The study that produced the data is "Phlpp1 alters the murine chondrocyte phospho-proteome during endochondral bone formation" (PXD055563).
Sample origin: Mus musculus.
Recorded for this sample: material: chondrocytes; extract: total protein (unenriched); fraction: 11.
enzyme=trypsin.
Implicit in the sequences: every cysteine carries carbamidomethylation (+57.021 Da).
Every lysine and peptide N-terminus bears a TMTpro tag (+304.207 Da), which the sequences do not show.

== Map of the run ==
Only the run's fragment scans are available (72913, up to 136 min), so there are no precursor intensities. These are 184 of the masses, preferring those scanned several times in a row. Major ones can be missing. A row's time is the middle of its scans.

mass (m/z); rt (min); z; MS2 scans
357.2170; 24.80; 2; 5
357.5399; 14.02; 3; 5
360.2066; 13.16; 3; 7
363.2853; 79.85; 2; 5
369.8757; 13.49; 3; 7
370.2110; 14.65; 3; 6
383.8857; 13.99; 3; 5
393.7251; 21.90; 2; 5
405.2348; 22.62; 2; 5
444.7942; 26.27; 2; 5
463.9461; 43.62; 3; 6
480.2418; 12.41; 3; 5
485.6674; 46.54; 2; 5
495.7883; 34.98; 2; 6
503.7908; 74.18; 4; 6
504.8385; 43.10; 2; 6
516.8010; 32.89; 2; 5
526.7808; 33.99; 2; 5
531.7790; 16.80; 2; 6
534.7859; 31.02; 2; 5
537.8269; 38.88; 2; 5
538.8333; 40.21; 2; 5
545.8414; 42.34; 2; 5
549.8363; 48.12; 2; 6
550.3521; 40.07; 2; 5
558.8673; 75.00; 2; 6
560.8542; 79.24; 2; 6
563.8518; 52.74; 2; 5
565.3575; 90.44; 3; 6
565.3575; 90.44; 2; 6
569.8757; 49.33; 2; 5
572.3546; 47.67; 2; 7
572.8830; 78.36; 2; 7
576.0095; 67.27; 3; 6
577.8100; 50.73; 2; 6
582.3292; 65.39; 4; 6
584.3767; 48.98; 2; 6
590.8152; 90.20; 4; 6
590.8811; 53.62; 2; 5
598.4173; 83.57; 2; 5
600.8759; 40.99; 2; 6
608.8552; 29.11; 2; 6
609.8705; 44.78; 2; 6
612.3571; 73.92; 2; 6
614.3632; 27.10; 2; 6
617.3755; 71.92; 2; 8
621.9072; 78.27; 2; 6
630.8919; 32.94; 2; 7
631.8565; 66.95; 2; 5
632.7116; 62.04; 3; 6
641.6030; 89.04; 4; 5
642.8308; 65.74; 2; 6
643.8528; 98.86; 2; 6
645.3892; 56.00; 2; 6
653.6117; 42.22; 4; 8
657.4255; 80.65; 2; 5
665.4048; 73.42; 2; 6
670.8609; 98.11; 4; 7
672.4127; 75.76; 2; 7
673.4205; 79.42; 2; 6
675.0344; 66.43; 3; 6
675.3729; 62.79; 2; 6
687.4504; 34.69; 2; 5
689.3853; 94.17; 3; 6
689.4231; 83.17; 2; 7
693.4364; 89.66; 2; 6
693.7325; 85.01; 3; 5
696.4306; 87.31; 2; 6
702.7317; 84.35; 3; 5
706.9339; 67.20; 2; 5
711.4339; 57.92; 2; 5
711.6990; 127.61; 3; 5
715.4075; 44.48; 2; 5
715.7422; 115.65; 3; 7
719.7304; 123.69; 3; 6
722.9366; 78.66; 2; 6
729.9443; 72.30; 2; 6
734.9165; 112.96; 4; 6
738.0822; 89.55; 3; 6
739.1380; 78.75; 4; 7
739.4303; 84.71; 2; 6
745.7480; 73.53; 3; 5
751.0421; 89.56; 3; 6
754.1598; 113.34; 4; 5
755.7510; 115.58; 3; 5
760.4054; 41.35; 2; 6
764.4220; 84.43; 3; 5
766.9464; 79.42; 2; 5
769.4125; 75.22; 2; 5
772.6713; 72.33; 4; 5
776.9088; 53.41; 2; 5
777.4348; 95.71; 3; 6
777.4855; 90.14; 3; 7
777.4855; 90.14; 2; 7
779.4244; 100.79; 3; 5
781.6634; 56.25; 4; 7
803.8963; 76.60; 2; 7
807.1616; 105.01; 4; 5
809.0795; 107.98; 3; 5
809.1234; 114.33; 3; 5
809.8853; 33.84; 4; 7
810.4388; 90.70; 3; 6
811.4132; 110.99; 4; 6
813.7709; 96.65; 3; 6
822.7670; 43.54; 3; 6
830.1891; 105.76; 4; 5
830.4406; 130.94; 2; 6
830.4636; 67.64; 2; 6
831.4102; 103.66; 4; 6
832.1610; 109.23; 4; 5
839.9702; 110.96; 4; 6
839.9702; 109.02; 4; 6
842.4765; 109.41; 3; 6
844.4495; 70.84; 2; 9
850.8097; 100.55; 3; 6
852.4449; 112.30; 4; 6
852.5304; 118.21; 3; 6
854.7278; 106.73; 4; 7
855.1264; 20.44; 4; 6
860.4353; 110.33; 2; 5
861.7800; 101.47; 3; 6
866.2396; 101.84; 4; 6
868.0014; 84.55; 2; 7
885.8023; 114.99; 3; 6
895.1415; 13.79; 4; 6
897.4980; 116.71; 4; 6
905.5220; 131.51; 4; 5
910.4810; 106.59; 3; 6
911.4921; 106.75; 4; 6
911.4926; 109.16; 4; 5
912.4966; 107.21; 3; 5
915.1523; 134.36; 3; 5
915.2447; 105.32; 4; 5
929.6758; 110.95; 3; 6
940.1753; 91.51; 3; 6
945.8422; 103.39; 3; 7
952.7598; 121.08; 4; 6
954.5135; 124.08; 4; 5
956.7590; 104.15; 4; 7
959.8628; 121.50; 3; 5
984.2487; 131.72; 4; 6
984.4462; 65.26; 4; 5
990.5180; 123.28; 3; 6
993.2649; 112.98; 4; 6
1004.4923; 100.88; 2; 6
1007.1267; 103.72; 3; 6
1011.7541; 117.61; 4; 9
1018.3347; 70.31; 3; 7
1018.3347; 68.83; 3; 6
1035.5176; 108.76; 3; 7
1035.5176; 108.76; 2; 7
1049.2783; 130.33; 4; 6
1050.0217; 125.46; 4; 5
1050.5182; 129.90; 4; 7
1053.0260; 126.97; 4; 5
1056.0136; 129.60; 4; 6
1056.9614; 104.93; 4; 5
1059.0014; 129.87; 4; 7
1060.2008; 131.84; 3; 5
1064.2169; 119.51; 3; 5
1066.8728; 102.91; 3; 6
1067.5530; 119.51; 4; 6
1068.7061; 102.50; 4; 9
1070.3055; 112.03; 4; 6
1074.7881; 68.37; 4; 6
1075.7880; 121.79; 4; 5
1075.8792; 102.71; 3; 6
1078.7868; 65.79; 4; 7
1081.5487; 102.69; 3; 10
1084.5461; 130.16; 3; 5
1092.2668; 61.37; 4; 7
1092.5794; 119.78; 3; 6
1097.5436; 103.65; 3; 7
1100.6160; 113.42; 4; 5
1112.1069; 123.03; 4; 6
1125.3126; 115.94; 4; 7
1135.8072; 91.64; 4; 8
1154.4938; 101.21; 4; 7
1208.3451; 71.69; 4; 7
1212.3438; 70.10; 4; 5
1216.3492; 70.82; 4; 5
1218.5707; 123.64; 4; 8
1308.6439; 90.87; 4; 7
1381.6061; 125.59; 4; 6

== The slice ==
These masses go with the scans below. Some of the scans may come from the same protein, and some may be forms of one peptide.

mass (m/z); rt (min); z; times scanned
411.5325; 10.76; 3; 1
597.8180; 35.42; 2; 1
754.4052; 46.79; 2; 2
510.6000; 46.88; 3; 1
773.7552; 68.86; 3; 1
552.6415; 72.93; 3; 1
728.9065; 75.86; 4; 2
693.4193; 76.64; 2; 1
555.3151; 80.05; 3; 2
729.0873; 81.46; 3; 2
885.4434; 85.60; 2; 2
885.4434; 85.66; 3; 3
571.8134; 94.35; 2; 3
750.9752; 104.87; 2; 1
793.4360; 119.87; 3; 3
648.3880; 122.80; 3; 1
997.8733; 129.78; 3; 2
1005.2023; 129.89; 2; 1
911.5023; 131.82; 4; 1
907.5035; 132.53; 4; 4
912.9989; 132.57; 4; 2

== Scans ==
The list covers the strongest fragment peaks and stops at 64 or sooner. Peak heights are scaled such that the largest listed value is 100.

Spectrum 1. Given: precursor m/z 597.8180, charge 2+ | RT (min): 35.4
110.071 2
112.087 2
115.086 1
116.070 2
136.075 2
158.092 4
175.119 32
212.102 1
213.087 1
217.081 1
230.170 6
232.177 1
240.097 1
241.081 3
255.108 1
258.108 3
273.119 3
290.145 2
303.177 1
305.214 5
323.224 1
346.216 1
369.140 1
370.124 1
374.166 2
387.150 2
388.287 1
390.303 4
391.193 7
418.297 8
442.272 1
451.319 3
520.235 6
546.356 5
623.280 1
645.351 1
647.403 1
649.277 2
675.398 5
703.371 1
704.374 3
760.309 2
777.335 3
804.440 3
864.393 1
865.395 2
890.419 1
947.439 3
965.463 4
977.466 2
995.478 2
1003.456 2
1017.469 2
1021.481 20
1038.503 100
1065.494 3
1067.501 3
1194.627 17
Interpretation: IQEETDR [99%]
Protein: V-type proton ATPase subunit a (Tcirg1, Q91W06)
Interpreted peaks:
mz,ion
175.12,y1
1194.63,precursor
418.30,b1
391.19,y3
520.24,y4
305.21,whole tag
546.36,b2
675.40,b3
158.09,y1-NH3
390.30,a1
777.34,y6
804.44,b4
273.12,y2-NH3
290.15,y2
387.15,internal QEE
112.09,imm. R-NH3
374.17,y3-NH3
649.28,y5
760.31,y6-NH3
369.14,internal QEE-H2O
647.40,a3

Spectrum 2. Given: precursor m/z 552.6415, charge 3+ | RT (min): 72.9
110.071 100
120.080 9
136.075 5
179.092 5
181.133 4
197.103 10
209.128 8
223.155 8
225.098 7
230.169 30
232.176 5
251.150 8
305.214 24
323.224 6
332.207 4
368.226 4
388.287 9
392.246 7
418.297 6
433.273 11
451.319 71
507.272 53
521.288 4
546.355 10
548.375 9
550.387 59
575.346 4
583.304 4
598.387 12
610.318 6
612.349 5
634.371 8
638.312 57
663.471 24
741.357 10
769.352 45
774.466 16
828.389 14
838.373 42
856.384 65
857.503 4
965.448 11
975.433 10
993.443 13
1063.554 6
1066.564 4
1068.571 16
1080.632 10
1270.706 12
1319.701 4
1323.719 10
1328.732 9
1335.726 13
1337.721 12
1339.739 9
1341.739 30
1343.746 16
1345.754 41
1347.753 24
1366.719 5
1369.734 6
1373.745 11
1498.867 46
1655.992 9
Interpretation: SDMMSHLVK [99%]
Protein: DNA replication licensing factor MCM5 (Mcm5, P49718)
Interpreted peaks:
mz,ion
110.07,imm. H
451.32,y1
856.38,b5
550.39,y2
638.31,b3
507.27,b2
769.35,b4
838.37,b5-H2O
305.21,whole tag
663.47,y3
828.39,a5
993.44,b6
965.45,a6
975.43,b6-H2O
741.36,a4
197.10,internal SH-CO
223.16,internal HL-CO
251.15,internal HL
225.10,internal SH
392.25,b1
610.32,a3

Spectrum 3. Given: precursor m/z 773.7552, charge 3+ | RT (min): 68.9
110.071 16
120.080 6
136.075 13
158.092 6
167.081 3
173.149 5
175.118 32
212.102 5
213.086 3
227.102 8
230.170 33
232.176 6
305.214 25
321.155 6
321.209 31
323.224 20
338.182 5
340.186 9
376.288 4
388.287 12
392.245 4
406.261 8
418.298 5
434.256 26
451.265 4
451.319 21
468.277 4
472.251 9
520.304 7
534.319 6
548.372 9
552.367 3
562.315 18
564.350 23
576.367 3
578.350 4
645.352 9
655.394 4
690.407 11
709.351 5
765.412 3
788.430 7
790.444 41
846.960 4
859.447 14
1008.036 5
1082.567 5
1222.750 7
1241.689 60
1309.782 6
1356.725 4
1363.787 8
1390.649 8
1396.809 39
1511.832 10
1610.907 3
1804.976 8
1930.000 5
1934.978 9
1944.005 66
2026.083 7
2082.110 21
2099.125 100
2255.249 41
Interpretation: EQM(+15.99)VDSSKPELLYR [99%]
Protein: Alpha-1,3-mannosyl-glycoprotein 2-beta-N-acetylglucosaminyltransferase (Mgat1, P27808)
Interpreted peaks:
mz,ion
790.44,y6
1396.81,y9
175.12,y1
434.26,b1
305.21,whole tag
564.35,y4
562.32,b2
859.45,b5-CH4SO
136.08,imm. Y
1511.83,y10
645.35,b3-CH4SO
340.19,internal PEL
406.26,a1
1222.75,y7
158.09,y1-NH3
1309.78,y8
534.32,a2
321.16,y2-NH3
338.18,y2
709.35,b3
655.39,y8^2
451.27,y3
1610.91,y11
765.41,b8^2

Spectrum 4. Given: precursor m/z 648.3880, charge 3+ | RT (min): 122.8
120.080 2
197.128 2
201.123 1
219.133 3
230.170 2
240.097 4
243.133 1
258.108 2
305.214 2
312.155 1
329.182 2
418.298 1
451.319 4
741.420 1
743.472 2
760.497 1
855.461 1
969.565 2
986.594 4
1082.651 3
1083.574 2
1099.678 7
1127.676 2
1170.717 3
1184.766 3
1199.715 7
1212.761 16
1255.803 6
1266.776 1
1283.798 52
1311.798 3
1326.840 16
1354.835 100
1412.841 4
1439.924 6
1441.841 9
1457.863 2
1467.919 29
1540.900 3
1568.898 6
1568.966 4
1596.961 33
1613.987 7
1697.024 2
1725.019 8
Interpretation: SVLRPELLAAIEQLS [99%]
Protein: UBX domain-containing protein 6 (Ubxn6, Q99PL6)
Interpreted peaks:
mz,ion
1354.84,b10
1283.80,b9
1596.96,b12
1467.92,b11
1212.76,b8
1326.84,a10
1725.02,b13
1099.68,b7
1255.80,a9
1439.92,a11
240.10,internal EQ-H2O
986.59,b6
1568.97,a12
219.13,y2
1184.77,a8
1082.65,b7-NH3
1697.02,a13
743.47,b4-NH3
258.11,internal EQ
305.21,whole tag
969.57,b6-NH3
329.18,y3-H2O
243.13,internal EL
760.50,b4
1266.78,b9-NH3
201.12,y2-H2O

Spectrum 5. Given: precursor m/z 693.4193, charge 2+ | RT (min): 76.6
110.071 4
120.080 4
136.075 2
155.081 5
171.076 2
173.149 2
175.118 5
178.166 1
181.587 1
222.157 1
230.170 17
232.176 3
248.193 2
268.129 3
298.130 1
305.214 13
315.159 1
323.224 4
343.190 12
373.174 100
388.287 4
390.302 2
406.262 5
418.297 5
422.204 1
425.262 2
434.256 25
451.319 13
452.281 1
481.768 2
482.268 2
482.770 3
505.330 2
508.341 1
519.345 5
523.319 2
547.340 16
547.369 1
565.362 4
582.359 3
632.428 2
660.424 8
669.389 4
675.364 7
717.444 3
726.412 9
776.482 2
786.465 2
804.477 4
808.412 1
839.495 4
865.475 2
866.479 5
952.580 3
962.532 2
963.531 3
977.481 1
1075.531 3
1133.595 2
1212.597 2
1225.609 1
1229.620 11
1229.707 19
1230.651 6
Interpretation: ELIGSMK [99%]
Protein: U3 small nucleolar RNA-associated protein 18 homolog (Utp18, Q5SSI6)
Interpreted peaks:
mz,ion
434.26,b1
547.34,b2
451.32,y1
305.21,whole tag
726.41,y4
660.42,b3
406.26,a1
519.35,a2
669.39,y3
839.50,y5
804.48,b5
952.58,y6
717.44,b4
582.36,y2
632.43,a3
776.48,a5
786.47,b5-H2O

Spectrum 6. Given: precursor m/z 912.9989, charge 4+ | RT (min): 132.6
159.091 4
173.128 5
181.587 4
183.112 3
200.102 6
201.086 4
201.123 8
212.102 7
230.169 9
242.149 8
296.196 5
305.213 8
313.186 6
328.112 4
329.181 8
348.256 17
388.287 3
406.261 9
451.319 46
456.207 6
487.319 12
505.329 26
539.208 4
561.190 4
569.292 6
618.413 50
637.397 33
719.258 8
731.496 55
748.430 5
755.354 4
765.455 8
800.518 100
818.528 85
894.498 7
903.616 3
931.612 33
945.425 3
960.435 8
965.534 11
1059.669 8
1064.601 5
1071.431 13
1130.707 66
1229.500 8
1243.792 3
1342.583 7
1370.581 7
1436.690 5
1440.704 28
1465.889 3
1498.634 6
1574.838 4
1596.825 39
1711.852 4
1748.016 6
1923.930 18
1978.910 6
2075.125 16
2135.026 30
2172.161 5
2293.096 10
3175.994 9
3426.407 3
Interpretation: unknown

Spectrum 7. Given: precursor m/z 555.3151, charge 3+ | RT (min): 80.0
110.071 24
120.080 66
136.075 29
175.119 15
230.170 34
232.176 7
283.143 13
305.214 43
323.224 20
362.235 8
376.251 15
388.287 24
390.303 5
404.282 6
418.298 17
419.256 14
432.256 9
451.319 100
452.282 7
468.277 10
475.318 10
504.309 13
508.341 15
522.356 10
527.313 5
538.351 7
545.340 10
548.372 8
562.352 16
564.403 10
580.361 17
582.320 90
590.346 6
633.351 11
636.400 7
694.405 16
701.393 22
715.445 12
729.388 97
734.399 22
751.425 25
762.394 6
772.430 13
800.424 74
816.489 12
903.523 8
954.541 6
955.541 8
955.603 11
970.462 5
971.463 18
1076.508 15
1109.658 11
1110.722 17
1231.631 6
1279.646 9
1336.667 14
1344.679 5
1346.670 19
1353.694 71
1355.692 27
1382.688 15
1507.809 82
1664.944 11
Interpretation: GGYFALGNEK [99%]
Protein: U3 small nucleolar RNA-associated protein 18 homolog (Utp18, Q5SSI6)
Interpreted peaks:
mz,ion
451.32,y1
729.39,b4
582.32,b3
800.42,b5
120.08,imm. F
305.21,whole tag
136.08,imm. Y
751.43,y4
734.40,y4-NH3
701.39,a4
580.36,y2
694.41,y3
562.35,y2-H2O
419.26,b2
772.43,a5
468.28,y6^2
362.24,b1

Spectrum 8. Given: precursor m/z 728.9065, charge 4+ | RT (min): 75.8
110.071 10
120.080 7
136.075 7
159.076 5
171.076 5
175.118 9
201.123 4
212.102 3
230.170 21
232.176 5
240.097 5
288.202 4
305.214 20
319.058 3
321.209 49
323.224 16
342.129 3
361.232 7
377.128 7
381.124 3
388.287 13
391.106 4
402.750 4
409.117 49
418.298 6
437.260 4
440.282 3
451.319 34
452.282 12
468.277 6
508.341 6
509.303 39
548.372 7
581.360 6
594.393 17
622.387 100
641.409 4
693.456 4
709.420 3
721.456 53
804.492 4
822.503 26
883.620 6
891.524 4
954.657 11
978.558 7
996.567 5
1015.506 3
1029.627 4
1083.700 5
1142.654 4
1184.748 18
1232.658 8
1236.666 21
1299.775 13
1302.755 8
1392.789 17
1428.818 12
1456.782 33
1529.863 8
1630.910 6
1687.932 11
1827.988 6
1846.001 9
Interpretation: FGIVTSSAGTGTTEDTEAKK [99%]
Protein: SAP domain-containing ribonucleoprotein (Sarnp, Q9D1J3)
Interpreted peaks:
mz,ion
622.39,b3
721.46,b4
509.30,b2
451.32,y1
822.50,b5
305.21,whole tag
1184.75,y5
594.39,a3
1299.78,y6
1428.82,y7
452.28,b1
954.66,y3
1687.93,y10
1846.00,y12
1529.86,y8
978.56,b7-H2O
120.08,imm. F
1630.91,y9
883.62,y2
1827.99,y12-H2O
159.08,internal SA
1083.70,y4
996.57,b7
891.52,b6-H2O
693.46,a4
804.49,b5-H2O
201.12,internal VT

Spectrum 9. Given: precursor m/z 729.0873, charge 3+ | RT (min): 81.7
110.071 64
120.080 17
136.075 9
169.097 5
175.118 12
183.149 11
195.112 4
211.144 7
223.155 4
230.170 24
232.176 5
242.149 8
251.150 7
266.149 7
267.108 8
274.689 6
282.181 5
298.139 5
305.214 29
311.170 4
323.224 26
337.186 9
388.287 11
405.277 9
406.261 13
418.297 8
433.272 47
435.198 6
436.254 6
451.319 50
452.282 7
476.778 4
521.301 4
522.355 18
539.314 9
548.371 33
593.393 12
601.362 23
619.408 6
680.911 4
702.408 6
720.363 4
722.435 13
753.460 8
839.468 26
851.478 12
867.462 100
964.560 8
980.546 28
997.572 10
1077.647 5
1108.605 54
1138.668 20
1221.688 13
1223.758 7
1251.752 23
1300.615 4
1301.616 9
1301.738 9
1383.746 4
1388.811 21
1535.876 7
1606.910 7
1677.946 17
Interpretation: QPAEHLQLLEEAAK [99%]
Protein: DNA replication licensing factor MCM5 (Mcm5, P49718)
Interpreted peaks:
mz,ion
867.46,b5
110.07,imm. H
1108.61,b7
451.32,y1
433.27,b1
305.21,whole tag
980.55,b6
839.47,a5
601.36,b3
522.36,y2
1221.69,b8
722.44,y4
593.39,y3
851.48,y5
405.28,a1
242.15,internal LQ
964.56,y6
267.11,internal EH
251.15,internal HL
435.20,internal PAEH
169.10,internal PA
298.14,internal PAE
1077.65,y7
223.16,internal HL-CO

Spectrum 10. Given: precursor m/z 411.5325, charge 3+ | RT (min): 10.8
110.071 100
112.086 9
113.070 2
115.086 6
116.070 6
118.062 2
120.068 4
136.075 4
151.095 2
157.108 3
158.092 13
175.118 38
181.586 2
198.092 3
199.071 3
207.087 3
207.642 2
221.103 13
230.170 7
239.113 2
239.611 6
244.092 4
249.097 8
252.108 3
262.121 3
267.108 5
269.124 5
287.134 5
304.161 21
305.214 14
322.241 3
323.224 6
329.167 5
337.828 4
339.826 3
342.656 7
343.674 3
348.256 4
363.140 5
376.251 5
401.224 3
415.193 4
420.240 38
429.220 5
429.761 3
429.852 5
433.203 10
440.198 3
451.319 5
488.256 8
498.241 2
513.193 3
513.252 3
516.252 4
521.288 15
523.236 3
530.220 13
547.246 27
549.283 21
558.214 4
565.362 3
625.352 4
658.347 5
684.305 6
Interpretation: DEHNEER [99%]
Protein: DNA replication licensing factor MCM5 (Mcm5, P49718)
Interpreted peaks:
mz,ion
110.07,imm. H
420.24,b1
175.12,y1
547.25,y4
304.16,y2
549.28,b2
521.29,a2
305.21,whole tag
530.22,y4-NH3
158.09,y1-NH3
433.20,y3
112.09,imm. R-NH3
249.10,internal EH-H2O
342.66,y5^2
684.31,y5
658.35,a3
287.13,y2-NH3
267.11,internal EH
244.09,internal NE
415.19,y3-H2O
252.11,internal HN
343.67,b3^2
157.11,y1-H2O
239.11,internal EH-CO

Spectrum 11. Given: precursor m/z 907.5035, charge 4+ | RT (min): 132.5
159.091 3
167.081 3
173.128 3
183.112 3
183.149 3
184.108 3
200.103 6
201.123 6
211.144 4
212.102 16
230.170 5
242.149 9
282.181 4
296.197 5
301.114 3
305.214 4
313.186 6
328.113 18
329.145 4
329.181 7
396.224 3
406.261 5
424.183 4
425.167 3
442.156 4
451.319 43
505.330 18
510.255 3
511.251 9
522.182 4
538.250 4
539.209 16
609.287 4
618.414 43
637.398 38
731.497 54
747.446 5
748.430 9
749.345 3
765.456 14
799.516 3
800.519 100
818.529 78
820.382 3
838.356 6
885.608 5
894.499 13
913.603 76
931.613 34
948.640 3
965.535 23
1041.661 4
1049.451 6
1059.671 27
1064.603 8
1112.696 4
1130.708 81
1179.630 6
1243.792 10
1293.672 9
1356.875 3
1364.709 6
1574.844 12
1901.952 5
Interpretation: TVLLSIQALLSAPNPDDPLANDVAEQWK [99%]
Protein: Ubiquitin-conjugating enzyme E2 N (Ube2n, P61089)
Interpreted peaks:
mz,ion
800.52,b5-H2O
1130.71,b8
818.53,b5
913.60,b6-H2O
731.50,b4
451.32,y1
618.41,b3
637.40,y2
931.61,b6
1059.67,b7
965.54,y5
328.11,internal PDD
505.33,b2
539.21,internal PNPDD
212.10,internal PN
765.46,y3
894.50,y4
1574.84,y11
1243.79,b9
1293.67,y8
242.15,internal IQ
748.43,y3-NH3
511.25,internal PLAND
1064.60,y6
329.18,internal SIQ
200.10,internal QA
201.12,internal LS
1364.71,y9
1179.63,y7
313.19,internal IQA
406.26,b1
747.45,y3-H2O
1901.95,y14
538.25,internal PDDPL
609.29,internal PDDPLA
329.15,internal NDV
424.18,internal PNPD
442.16,internal NPDD
282.18,internal PLA
305.21,whole tag
211.14,internal PL
1112.70,b8-H2O
1041.66,b7-H2O
183.15,internal PL-CO
396.22,internal PLAN
301.11,internal AND
425.17,internal PDDP
159.09,imm. W
173.13,internal LS-CO
1356.88,b10
184.11,internal PN-CO
183.11,internal LS-H2O

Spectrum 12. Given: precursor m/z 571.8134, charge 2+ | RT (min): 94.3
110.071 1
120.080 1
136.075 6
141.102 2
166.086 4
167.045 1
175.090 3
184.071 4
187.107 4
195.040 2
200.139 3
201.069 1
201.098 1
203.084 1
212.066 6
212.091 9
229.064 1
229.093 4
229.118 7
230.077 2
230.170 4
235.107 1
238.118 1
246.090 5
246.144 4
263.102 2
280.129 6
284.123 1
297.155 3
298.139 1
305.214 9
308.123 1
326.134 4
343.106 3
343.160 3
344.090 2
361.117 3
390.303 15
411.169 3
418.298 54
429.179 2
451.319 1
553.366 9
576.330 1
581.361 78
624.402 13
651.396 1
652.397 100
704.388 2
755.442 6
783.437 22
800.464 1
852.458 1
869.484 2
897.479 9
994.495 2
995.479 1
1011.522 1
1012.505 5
Interpretation: LYAMNNI [99%]
Protein: Ubiquitin-conjugating enzyme E2 N (Ube2n, P61089)
Interpreted peaks:
mz,ion
652.40,b3
581.36,b2
418.30,b1
783.44,b4
390.30,a1
624.40,a3
305.21,whole tag
553.37,a2
897.48,b5
229.12,y2-NH3
136.08,imm. Y
755.44,a4
246.09,internal MN
229.09,internal NN
246.14,y2
343.16,y3-NH3
175.09,internal AM-CO
869.48,a5
994.50,b6-NH3
203.08,internal AM
1011.52,b6
235.11,internal YA
201.10,internal NN-CO

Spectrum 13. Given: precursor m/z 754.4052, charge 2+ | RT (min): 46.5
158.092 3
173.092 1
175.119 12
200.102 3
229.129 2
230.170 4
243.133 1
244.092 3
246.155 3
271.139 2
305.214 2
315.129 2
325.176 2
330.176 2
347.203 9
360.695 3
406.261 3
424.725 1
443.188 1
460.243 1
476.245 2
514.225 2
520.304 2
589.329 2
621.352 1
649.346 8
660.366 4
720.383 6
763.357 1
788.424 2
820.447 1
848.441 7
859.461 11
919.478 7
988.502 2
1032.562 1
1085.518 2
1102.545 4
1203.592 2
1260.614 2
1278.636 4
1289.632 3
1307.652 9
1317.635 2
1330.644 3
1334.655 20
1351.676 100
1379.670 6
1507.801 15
Interpretation: TNEAQAIETAR [99%]
Protein: Ubiquitin-conjugating enzyme E2 N (Ube2n, P61089)
Interpreted peaks:
mz,ion
1507.80,precursor
175.12,y1
859.46,y8
347.20,y3
649.35,b3
919.48,b6
848.44,b5
720.38,b4
1102.55,y10
660.37,y6
246.16,y2
158.09,y1-NH3
406.26,b1
589.33,y5
988.50,y9
520.30,b2
330.18,y3-NH3
315.13,internal NEA
476.25,y4
229.13,y2-NH3
305.21,whole tag
271.14,internal AQA
1085.52,y10-NH3
788.42,y7
621.35,a3
820.45,a5
1032.56,b7
443.19,internal NEAQ

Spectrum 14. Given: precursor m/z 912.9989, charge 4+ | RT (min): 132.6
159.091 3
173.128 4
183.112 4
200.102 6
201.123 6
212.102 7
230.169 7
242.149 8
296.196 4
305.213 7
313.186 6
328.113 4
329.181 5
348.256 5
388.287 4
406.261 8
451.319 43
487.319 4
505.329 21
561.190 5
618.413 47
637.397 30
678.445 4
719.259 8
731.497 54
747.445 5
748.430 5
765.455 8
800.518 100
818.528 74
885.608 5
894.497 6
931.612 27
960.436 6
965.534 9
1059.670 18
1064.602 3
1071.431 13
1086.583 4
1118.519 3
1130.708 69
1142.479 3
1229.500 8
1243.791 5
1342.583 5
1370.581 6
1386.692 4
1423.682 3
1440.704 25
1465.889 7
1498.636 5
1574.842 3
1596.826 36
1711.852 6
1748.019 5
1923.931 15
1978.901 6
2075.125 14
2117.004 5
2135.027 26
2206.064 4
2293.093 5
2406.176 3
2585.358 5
Relative to scan 11, this peptide measures about 21.98 Da heavier. Recurring here: that scan's b8, b9, y1, y2, y3, y4, y5 and y6. Shifted by that mass: scan 11's y9 to 1386.69, y11 to 1596.83, y14 to 1923.93.
Interpretation: TVLLSIQALLSAPNPDDPLANDVAEQWK + a sodium ion in place of a proton (+21.982 Da) (site open) [90%]
Protein: Ubiquitin-conjugating enzyme E2 N (Ube2n, P61089)
Interpreted peaks:
mz,ion
800.52,b5-H2O
818.53,b5
1130.71,b8
731.50,b4
618.41,b3
451.32,y1
1596.83,y11
637.40,y2
931.61,b6
2135.03,y16
505.33,b2
1059.67,b7
1923.93,y14
965.53,y5
406.26,b1
765.46,y3
242.15,internal IQ
305.21,whole tag
212.10,internal PN
313.19,internal IQA
894.50,y4
1711.85,y12
200.10,internal QA
201.12,internal LS
2293.09,y18
748.43,y3-NH3
329.18,internal SIQ
2585.36,b22
2117.00,y16-H2O
1243.79,b9
747.45,y3-H2O
2206.06,y17
1386.69,y9
487.32,b2-H2O
173.13,internal LS-CO
183.11,internal LS-H2O
328.11,internal PDD
159.09,imm. W
1064.60,y6
2406.18,y19

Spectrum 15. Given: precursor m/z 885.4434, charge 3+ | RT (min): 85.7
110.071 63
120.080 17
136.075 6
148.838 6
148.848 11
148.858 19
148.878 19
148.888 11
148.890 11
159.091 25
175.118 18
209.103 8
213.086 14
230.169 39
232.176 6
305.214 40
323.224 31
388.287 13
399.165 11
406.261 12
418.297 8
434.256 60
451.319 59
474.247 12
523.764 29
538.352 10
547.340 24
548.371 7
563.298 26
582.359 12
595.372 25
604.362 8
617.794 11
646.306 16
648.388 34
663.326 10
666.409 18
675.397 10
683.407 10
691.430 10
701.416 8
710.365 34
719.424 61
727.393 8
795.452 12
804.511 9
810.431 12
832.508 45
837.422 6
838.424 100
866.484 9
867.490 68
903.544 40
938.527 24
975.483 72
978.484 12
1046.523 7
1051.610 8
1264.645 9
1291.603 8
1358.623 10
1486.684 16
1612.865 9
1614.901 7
Interpretation: EEFQHAMGGVPDWAEAGSK [99%]
Protein: U3 small nucleolar RNA-associated protein 18 homolog (Utp18, Q5SSI6)
Interpreted peaks:
mz,ion
838.42,b4
975.48,b5
110.07,imm. H
434.26,b1
451.32,y1
305.21,whole tag
710.37,b3
523.76,b6^2
563.30,b2
159.09,imm. W
595.37,y3
666.41,y4
120.08,imm. F
646.31,b9^2
213.09,internal PD
406.26,a1
795.45,y5
810.43,a4
399.17,internal PDW
617.79,b8^2
538.35,y2
866.48,y6
1264.65,y9
209.10,internal HA
1291.60,b9
1046.52,b6

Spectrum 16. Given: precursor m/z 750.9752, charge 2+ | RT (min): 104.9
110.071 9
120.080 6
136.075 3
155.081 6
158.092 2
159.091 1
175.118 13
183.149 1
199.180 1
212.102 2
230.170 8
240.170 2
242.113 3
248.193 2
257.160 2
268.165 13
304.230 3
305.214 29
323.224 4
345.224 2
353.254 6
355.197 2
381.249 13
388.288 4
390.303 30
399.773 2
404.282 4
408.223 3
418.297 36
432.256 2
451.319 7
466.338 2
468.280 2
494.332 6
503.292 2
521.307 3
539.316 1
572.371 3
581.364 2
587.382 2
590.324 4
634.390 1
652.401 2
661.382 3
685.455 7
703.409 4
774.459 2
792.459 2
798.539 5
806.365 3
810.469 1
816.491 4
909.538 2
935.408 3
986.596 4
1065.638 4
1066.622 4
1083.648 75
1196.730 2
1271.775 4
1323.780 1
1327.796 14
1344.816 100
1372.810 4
Interpretation: IPGIIISASAVR [99%]
Protein: DNA replication licensing factor MCM5 (Mcm5, P49718)
Interpreted peaks:
mz,ion
1083.65,y11
418.30,b1
390.30,a1
305.21,whole tag
175.12,y1
268.17,internal PGI
381.25,internal PGII
685.46,b4
494.33,internal PGIII
155.08,internal PG
798.54,b5
816.49,y8
703.41,y7
1066.62,y11-NH3
1065.64,y11-H2O
986.60,y10
590.32,y6
572.37,b3
581.36,internal PGIIIS
503.29,y5
257.16,y2-NH3
345.22,y3
432.26,y4
158.09,y1-NH3

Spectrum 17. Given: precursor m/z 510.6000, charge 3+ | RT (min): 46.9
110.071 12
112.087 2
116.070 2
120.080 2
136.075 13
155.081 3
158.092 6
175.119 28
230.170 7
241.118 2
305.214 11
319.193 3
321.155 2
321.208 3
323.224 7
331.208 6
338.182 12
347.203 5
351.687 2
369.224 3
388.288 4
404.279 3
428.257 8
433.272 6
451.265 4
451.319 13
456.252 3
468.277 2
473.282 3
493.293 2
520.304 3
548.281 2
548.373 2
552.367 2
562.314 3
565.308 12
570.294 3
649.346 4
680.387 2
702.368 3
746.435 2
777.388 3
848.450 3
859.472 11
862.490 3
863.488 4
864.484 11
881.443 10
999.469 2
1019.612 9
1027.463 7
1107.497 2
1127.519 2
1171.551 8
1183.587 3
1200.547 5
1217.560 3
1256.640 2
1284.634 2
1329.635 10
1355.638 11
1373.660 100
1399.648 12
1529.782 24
Interpretation: TNEAQAIETAR with a sodium ion in place of a proton (+21.982 Da) (unlocalised) [40%]; else none of these [60%]
Protein: Ubiquitin-conjugating enzyme E2 N (Ube2n, P61089), if the peptide is right
Interpreted peaks:
mz,ion
175.12,y1
1529.78,precursor
305.21,whole tag
881.44,y8
158.09,y1-NH3
347.20,y3
649.35,b3
1183.59,b8
702.37,b4-H2O
520.30,b2
1256.64,a9
1107.50,y10-NH3
112.09,imm. R-NH3
1284.63,b9

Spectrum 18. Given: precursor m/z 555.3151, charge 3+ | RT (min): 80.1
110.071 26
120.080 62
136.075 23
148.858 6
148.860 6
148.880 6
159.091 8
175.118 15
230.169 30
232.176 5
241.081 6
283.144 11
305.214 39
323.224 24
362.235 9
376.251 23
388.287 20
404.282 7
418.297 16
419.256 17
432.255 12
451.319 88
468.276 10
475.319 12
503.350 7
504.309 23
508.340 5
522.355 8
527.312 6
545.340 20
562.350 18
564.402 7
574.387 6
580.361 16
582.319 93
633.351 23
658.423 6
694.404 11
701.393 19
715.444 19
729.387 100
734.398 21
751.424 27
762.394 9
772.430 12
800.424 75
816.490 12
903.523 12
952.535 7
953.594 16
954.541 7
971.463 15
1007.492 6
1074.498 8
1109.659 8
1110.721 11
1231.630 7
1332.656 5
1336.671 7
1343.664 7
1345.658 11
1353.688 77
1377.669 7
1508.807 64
Same precursor as scan 7 and at about the same time. Recurring here: that scan's b3, b4, b5, y1, y2, y3, y4 and y6^2.
Interpretation: GGYFALGNEK [99%]
Protein: U3 small nucleolar RNA-associated protein 18 homolog (Utp18, Q5SSI6)
Interpreted peaks:
mz,ion
729.39,b4
582.32,b3
451.32,y1
800.42,b5
120.08,imm. F
305.21,whole tag
751.42,y4
136.08,imm. Y
734.40,y4-NH3
701.39,a4
562.35,y2-H2O
419.26,b2
580.36,y2
772.43,a5
694.40,y3
468.28,y6^2
362.24,b1

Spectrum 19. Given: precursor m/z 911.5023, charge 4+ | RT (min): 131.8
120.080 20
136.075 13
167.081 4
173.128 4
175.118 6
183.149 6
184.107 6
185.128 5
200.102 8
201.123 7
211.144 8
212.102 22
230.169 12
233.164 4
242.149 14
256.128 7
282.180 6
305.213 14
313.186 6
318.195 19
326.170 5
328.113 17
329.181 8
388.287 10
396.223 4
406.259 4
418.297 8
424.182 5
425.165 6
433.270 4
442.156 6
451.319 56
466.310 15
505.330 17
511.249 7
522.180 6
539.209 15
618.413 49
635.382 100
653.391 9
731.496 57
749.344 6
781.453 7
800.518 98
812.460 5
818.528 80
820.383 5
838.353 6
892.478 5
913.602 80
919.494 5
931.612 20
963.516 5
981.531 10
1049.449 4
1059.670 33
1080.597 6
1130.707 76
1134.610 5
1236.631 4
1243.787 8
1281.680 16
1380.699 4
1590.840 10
Compared with scan 11, this peptide measures about 16.00 Da heavier. Recurring here: that scan's b3, b4, b5, b6, b7, b8, b9 and y1. Shifted by that mass: scan 11's y2 to 653.39, y3 to 781.45, y5 to 981.53, y6 to 1080.60, y9 to 1380.70.
Interpretation: TVLLSIQALLSAPNPDDPLANDVAEQW(+15.99)K [90%]
Protein: Ubiquitin-conjugating enzyme E2 N (Ube2n, P61089)
Interpreted peaks:
mz,ion
635.38,y2-H2O
800.52,b5-H2O
818.53,b5
913.60,b6-H2O
1130.71,b8
731.50,b4
451.32,y1
618.41,b3
1059.67,b7
212.10,internal PN
931.61,b6
505.33,b2
328.11,internal PDD
539.21,internal PNPDD
242.15,internal IQ
305.21,whole tag
981.53,y5
1590.84,y11
653.39,y2
1243.79,b9
211.14,internal PL
329.18,internal SIQ
200.10,internal QA
256.13,internal SAP
511.25,internal PLAND
201.12,internal LS
781.45,y3
282.18,internal PLA
184.11,internal PN-CO
183.15,internal PL-CO
425.17,internal PDDP
1080.60,y6
442.16,internal NPDD
313.19,internal IQA
326.17,internal DPL
424.18,internal PNPD
185.13,internal AL
892.48,y4-H2O
963.52,y5-H2O
406.26,b1
173.13,internal LS-CO
1380.70,y9
396.22,internal PLAN

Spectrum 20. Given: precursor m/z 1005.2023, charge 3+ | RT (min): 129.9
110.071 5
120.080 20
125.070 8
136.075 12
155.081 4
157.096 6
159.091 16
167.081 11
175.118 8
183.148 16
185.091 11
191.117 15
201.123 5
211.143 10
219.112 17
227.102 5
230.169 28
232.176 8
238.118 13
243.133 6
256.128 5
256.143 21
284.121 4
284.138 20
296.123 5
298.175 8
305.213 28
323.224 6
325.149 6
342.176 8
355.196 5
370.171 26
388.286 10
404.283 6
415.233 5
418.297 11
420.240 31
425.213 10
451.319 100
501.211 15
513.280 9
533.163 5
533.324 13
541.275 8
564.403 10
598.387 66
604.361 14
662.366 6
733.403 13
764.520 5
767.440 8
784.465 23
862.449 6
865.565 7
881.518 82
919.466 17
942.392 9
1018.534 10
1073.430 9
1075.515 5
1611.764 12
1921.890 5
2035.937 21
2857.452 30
Interpretation: DLAEEGVLEEAEFYNITSLIK with a sodium ion in place of a proton (+21.982 Da) (unlocalised) [90%]
Protein: BTB/POZ domain-containing protein KCTD5 (Kctd5, Q8VC57)
Interpreted peaks:
mz,ion
451.32,y1
420.24,b1
305.21,whole tag
2035.94,b15
120.08,imm. F
919.47,b6
604.36,b3
533.32,b2
733.40,b4
136.08,imm. Y
1611.76,b12
1018.53,b7
564.40,y2
865.57,y5
862.45,b5
1921.89,b14
764.52,y4

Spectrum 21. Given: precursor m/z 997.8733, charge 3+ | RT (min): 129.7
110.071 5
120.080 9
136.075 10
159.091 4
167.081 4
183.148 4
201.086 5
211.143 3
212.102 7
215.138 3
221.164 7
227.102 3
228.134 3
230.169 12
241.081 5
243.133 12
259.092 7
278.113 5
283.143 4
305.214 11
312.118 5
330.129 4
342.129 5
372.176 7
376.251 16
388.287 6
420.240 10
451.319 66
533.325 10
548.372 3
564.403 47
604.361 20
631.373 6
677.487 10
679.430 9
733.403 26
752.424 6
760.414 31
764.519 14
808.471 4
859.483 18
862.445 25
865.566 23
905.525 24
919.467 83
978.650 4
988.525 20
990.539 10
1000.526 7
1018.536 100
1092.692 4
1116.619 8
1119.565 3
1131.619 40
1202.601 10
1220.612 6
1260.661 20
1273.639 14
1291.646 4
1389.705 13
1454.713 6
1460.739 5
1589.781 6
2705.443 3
Relative to scan 20, the neutral mass is about 21.99 Da lighter. Shared peaks include that scan's b4, b5, b6, b7, y1, y2, y4 and y5. Moved by the same mass: that scan's b12 to 1589.78.
Interpretation: DLAEEGVLEEAEFYNITSLIK [99%]
Protein: BTB/POZ domain-containing protein KCTD5 (Kctd5, Q8VC57)
Interpreted peaks:
mz,ion
1018.54,b7
919.47,b6
451.32,y1
564.40,y2
1131.62,b8
733.40,b4
862.45,b5
865.57,y5
604.36,b3
1260.66,b9
764.52,y4
1389.71,b10
243.13,internal LE
305.21,whole tag
677.49,y3
136.08,imm. Y
420.24,b1
533.33,b2
990.54,a7
120.08,imm. F
259.09,internal EE
1000.53,b7-H2O
372.18,internal LEE
1589.78,b12
201.09,internal AE
312.12,internal AEE-H2O
241.08,internal EE-H2O
278.11,internal YN
1460.74,b11
330.13,internal AEE
978.65,y6
1092.69,y7
215.14,internal IT
228.13,internal NI

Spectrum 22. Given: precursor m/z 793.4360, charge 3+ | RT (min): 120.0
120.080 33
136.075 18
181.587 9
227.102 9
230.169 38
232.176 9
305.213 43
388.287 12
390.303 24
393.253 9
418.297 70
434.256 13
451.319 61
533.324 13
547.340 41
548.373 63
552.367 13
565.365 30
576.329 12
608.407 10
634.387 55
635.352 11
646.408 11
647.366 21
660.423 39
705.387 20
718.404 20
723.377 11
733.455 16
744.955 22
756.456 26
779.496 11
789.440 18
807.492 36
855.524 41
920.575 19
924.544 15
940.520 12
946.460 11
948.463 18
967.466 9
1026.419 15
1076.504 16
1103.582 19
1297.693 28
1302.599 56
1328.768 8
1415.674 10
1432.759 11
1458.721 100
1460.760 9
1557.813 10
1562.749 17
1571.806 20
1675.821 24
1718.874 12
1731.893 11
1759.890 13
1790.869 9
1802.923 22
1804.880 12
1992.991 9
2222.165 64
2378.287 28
Interpretation: LELFLPEEYPMAAPK and a sodium ion in place of a proton (+21.982 Da), position not fixed by the fragments [90%]
Protein: Ubiquitin-conjugating enzyme E2 N (Ube2n, P61089)
Interpreted peaks:
mz,ion
1458.72,y10
418.30,b1
548.37,y2
451.32,y1
305.21,whole tag
547.34,b2
660.42,b3
807.49,b4
120.08,imm. F
2378.29,precursor
1297.69,b8
390.30,a1
1571.81,y11
920.58,b5
136.08,imm. Y
1759.89,b12
1718.87,y12
1432.76,a9
1731.89,a12
779.50,a4
1557.81,b10
1460.76,b9

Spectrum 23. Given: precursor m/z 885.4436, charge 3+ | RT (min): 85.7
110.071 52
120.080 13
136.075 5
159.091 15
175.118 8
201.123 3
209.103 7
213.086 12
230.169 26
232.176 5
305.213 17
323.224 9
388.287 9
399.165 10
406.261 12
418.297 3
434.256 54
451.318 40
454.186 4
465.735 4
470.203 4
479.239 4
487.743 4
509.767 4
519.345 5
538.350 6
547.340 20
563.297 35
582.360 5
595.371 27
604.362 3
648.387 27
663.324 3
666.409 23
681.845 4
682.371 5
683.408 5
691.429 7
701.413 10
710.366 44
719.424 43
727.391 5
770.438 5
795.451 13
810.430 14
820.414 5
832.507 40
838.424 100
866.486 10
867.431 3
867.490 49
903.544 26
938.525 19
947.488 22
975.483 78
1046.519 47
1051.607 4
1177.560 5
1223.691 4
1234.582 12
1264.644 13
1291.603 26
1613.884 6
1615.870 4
The same precursor as scan 15 and at about the same time. Recurring here: that scan's b9, y1, y2, y3, y4, y5, y6 and y9.
Interpretation: EEFQHAMGGVPDWAEAGSK [99%]
Protein: U3 small nucleolar RNA-associated protein 18 homolog (Utp18, Q5SSI6)
Interpreted peaks:
mz,ion
838.42,b4
975.48,b5
434.26,b1
110.07,imm. H
1046.52,b6
710.37,b3
451.32,y1
563.30,b2
595.37,y3
1291.60,b9
666.41,y4
947.49,a5
305.21,whole tag
159.09,imm. W
810.43,a4
795.45,y5
1264.64,y9
120.08,imm. F
213.09,internal PD
406.26,a1
1234.58,b8
866.49,y6
399.17,internal PDW
209.10,internal HA
538.35,y2
820.41,b4-H2O
1177.56,b7
470.20,internal PDWA
479.24,b5-H2O^2

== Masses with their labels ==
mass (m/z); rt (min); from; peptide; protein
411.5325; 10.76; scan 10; DEHNEER; Mcm5
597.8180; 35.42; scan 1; IQEETDR; Tcirg1
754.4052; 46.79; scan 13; TNEAQAIETAR; Ube2n
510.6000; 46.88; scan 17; TNEAQAIETAR with a sodium ion in place of a proton (+21.982 Da); the site is not settled (only a guess); Ube2n, if the peptide is right
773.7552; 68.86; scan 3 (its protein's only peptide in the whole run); EQM(+15.99)VDSSKPELLYR; Mgat1 (rests on one peptide)
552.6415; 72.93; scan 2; SDMMSHLVK; Mcm5
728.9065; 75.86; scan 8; FGIVTSSAGTGTTEDTEAKK; Sarnp
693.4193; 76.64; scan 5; ELIGSMK; Utp18
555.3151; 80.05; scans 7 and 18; GGYFALGNEK; Utp18
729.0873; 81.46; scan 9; QPAEHLQLLEEAAK; Mcm5
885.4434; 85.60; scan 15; EEFQHAMGGVPDWAEAGSK; Utp18
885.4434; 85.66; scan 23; EEFQHAMGGVPDWAEAGSK; Utp18
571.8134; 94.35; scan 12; LYAMNNI; Ube2n
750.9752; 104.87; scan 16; IPGIIISASAVR; Mcm5
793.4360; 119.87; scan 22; LELFLPEEYPMAAPK with a sodium ion in place of a proton (+21.982 Da); the site is not settled; Ube2n
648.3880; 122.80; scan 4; SVLRPELLAAIEQLS; Ubxn6
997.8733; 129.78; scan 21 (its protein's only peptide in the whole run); DLAEEGVLEEAEFYNITSLIK; Kctd5 (rests on one peptide)
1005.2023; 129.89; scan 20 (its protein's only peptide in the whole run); DLAEEGVLEEAEFYNITSLIK + a sodium ion in place of a proton (+21.982 Da) (site open); Kctd5 (rests on one peptide)
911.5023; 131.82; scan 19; TVLLSIQALLSAPNPDDPLANDVAEQW(+15.99)K; Ube2n
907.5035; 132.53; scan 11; TVLLSIQALLSAPNPDDPLANDVAEQWK; Ube2n
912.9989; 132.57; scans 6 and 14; TVLLSIQALLSAPNPDDPLANDVAEQWK with a sodium ion in place of a proton (+21.982 Da); the site is not settled; Ube2n

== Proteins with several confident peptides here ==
- Scans 2, 9, 10 and 16: 4 peptides of DNA replication licensing factor MCM5 (Mcm5, P49718). These scans cover residues 91-104, 142-162 and 522-528 of its 734 residues.
- Scans 5, 7, 15, 18 and 23: 3 peptides of U3 small nucleolar RNA-associated protein 18 homolog (Utp18, Q5SSI6). These scans cover residues 179-197, 370-376 and 529-538 of its 552 residues.
- Scans 11, 12, 13, 14, 19 and 22: 4 peptides of Ubiquitin-conjugating enzyme E2 N (Ube2n, P61089). These scans cover residues 54-68, 103-141 and 146-152 of its 152 residues. Scan 17 may belong here too.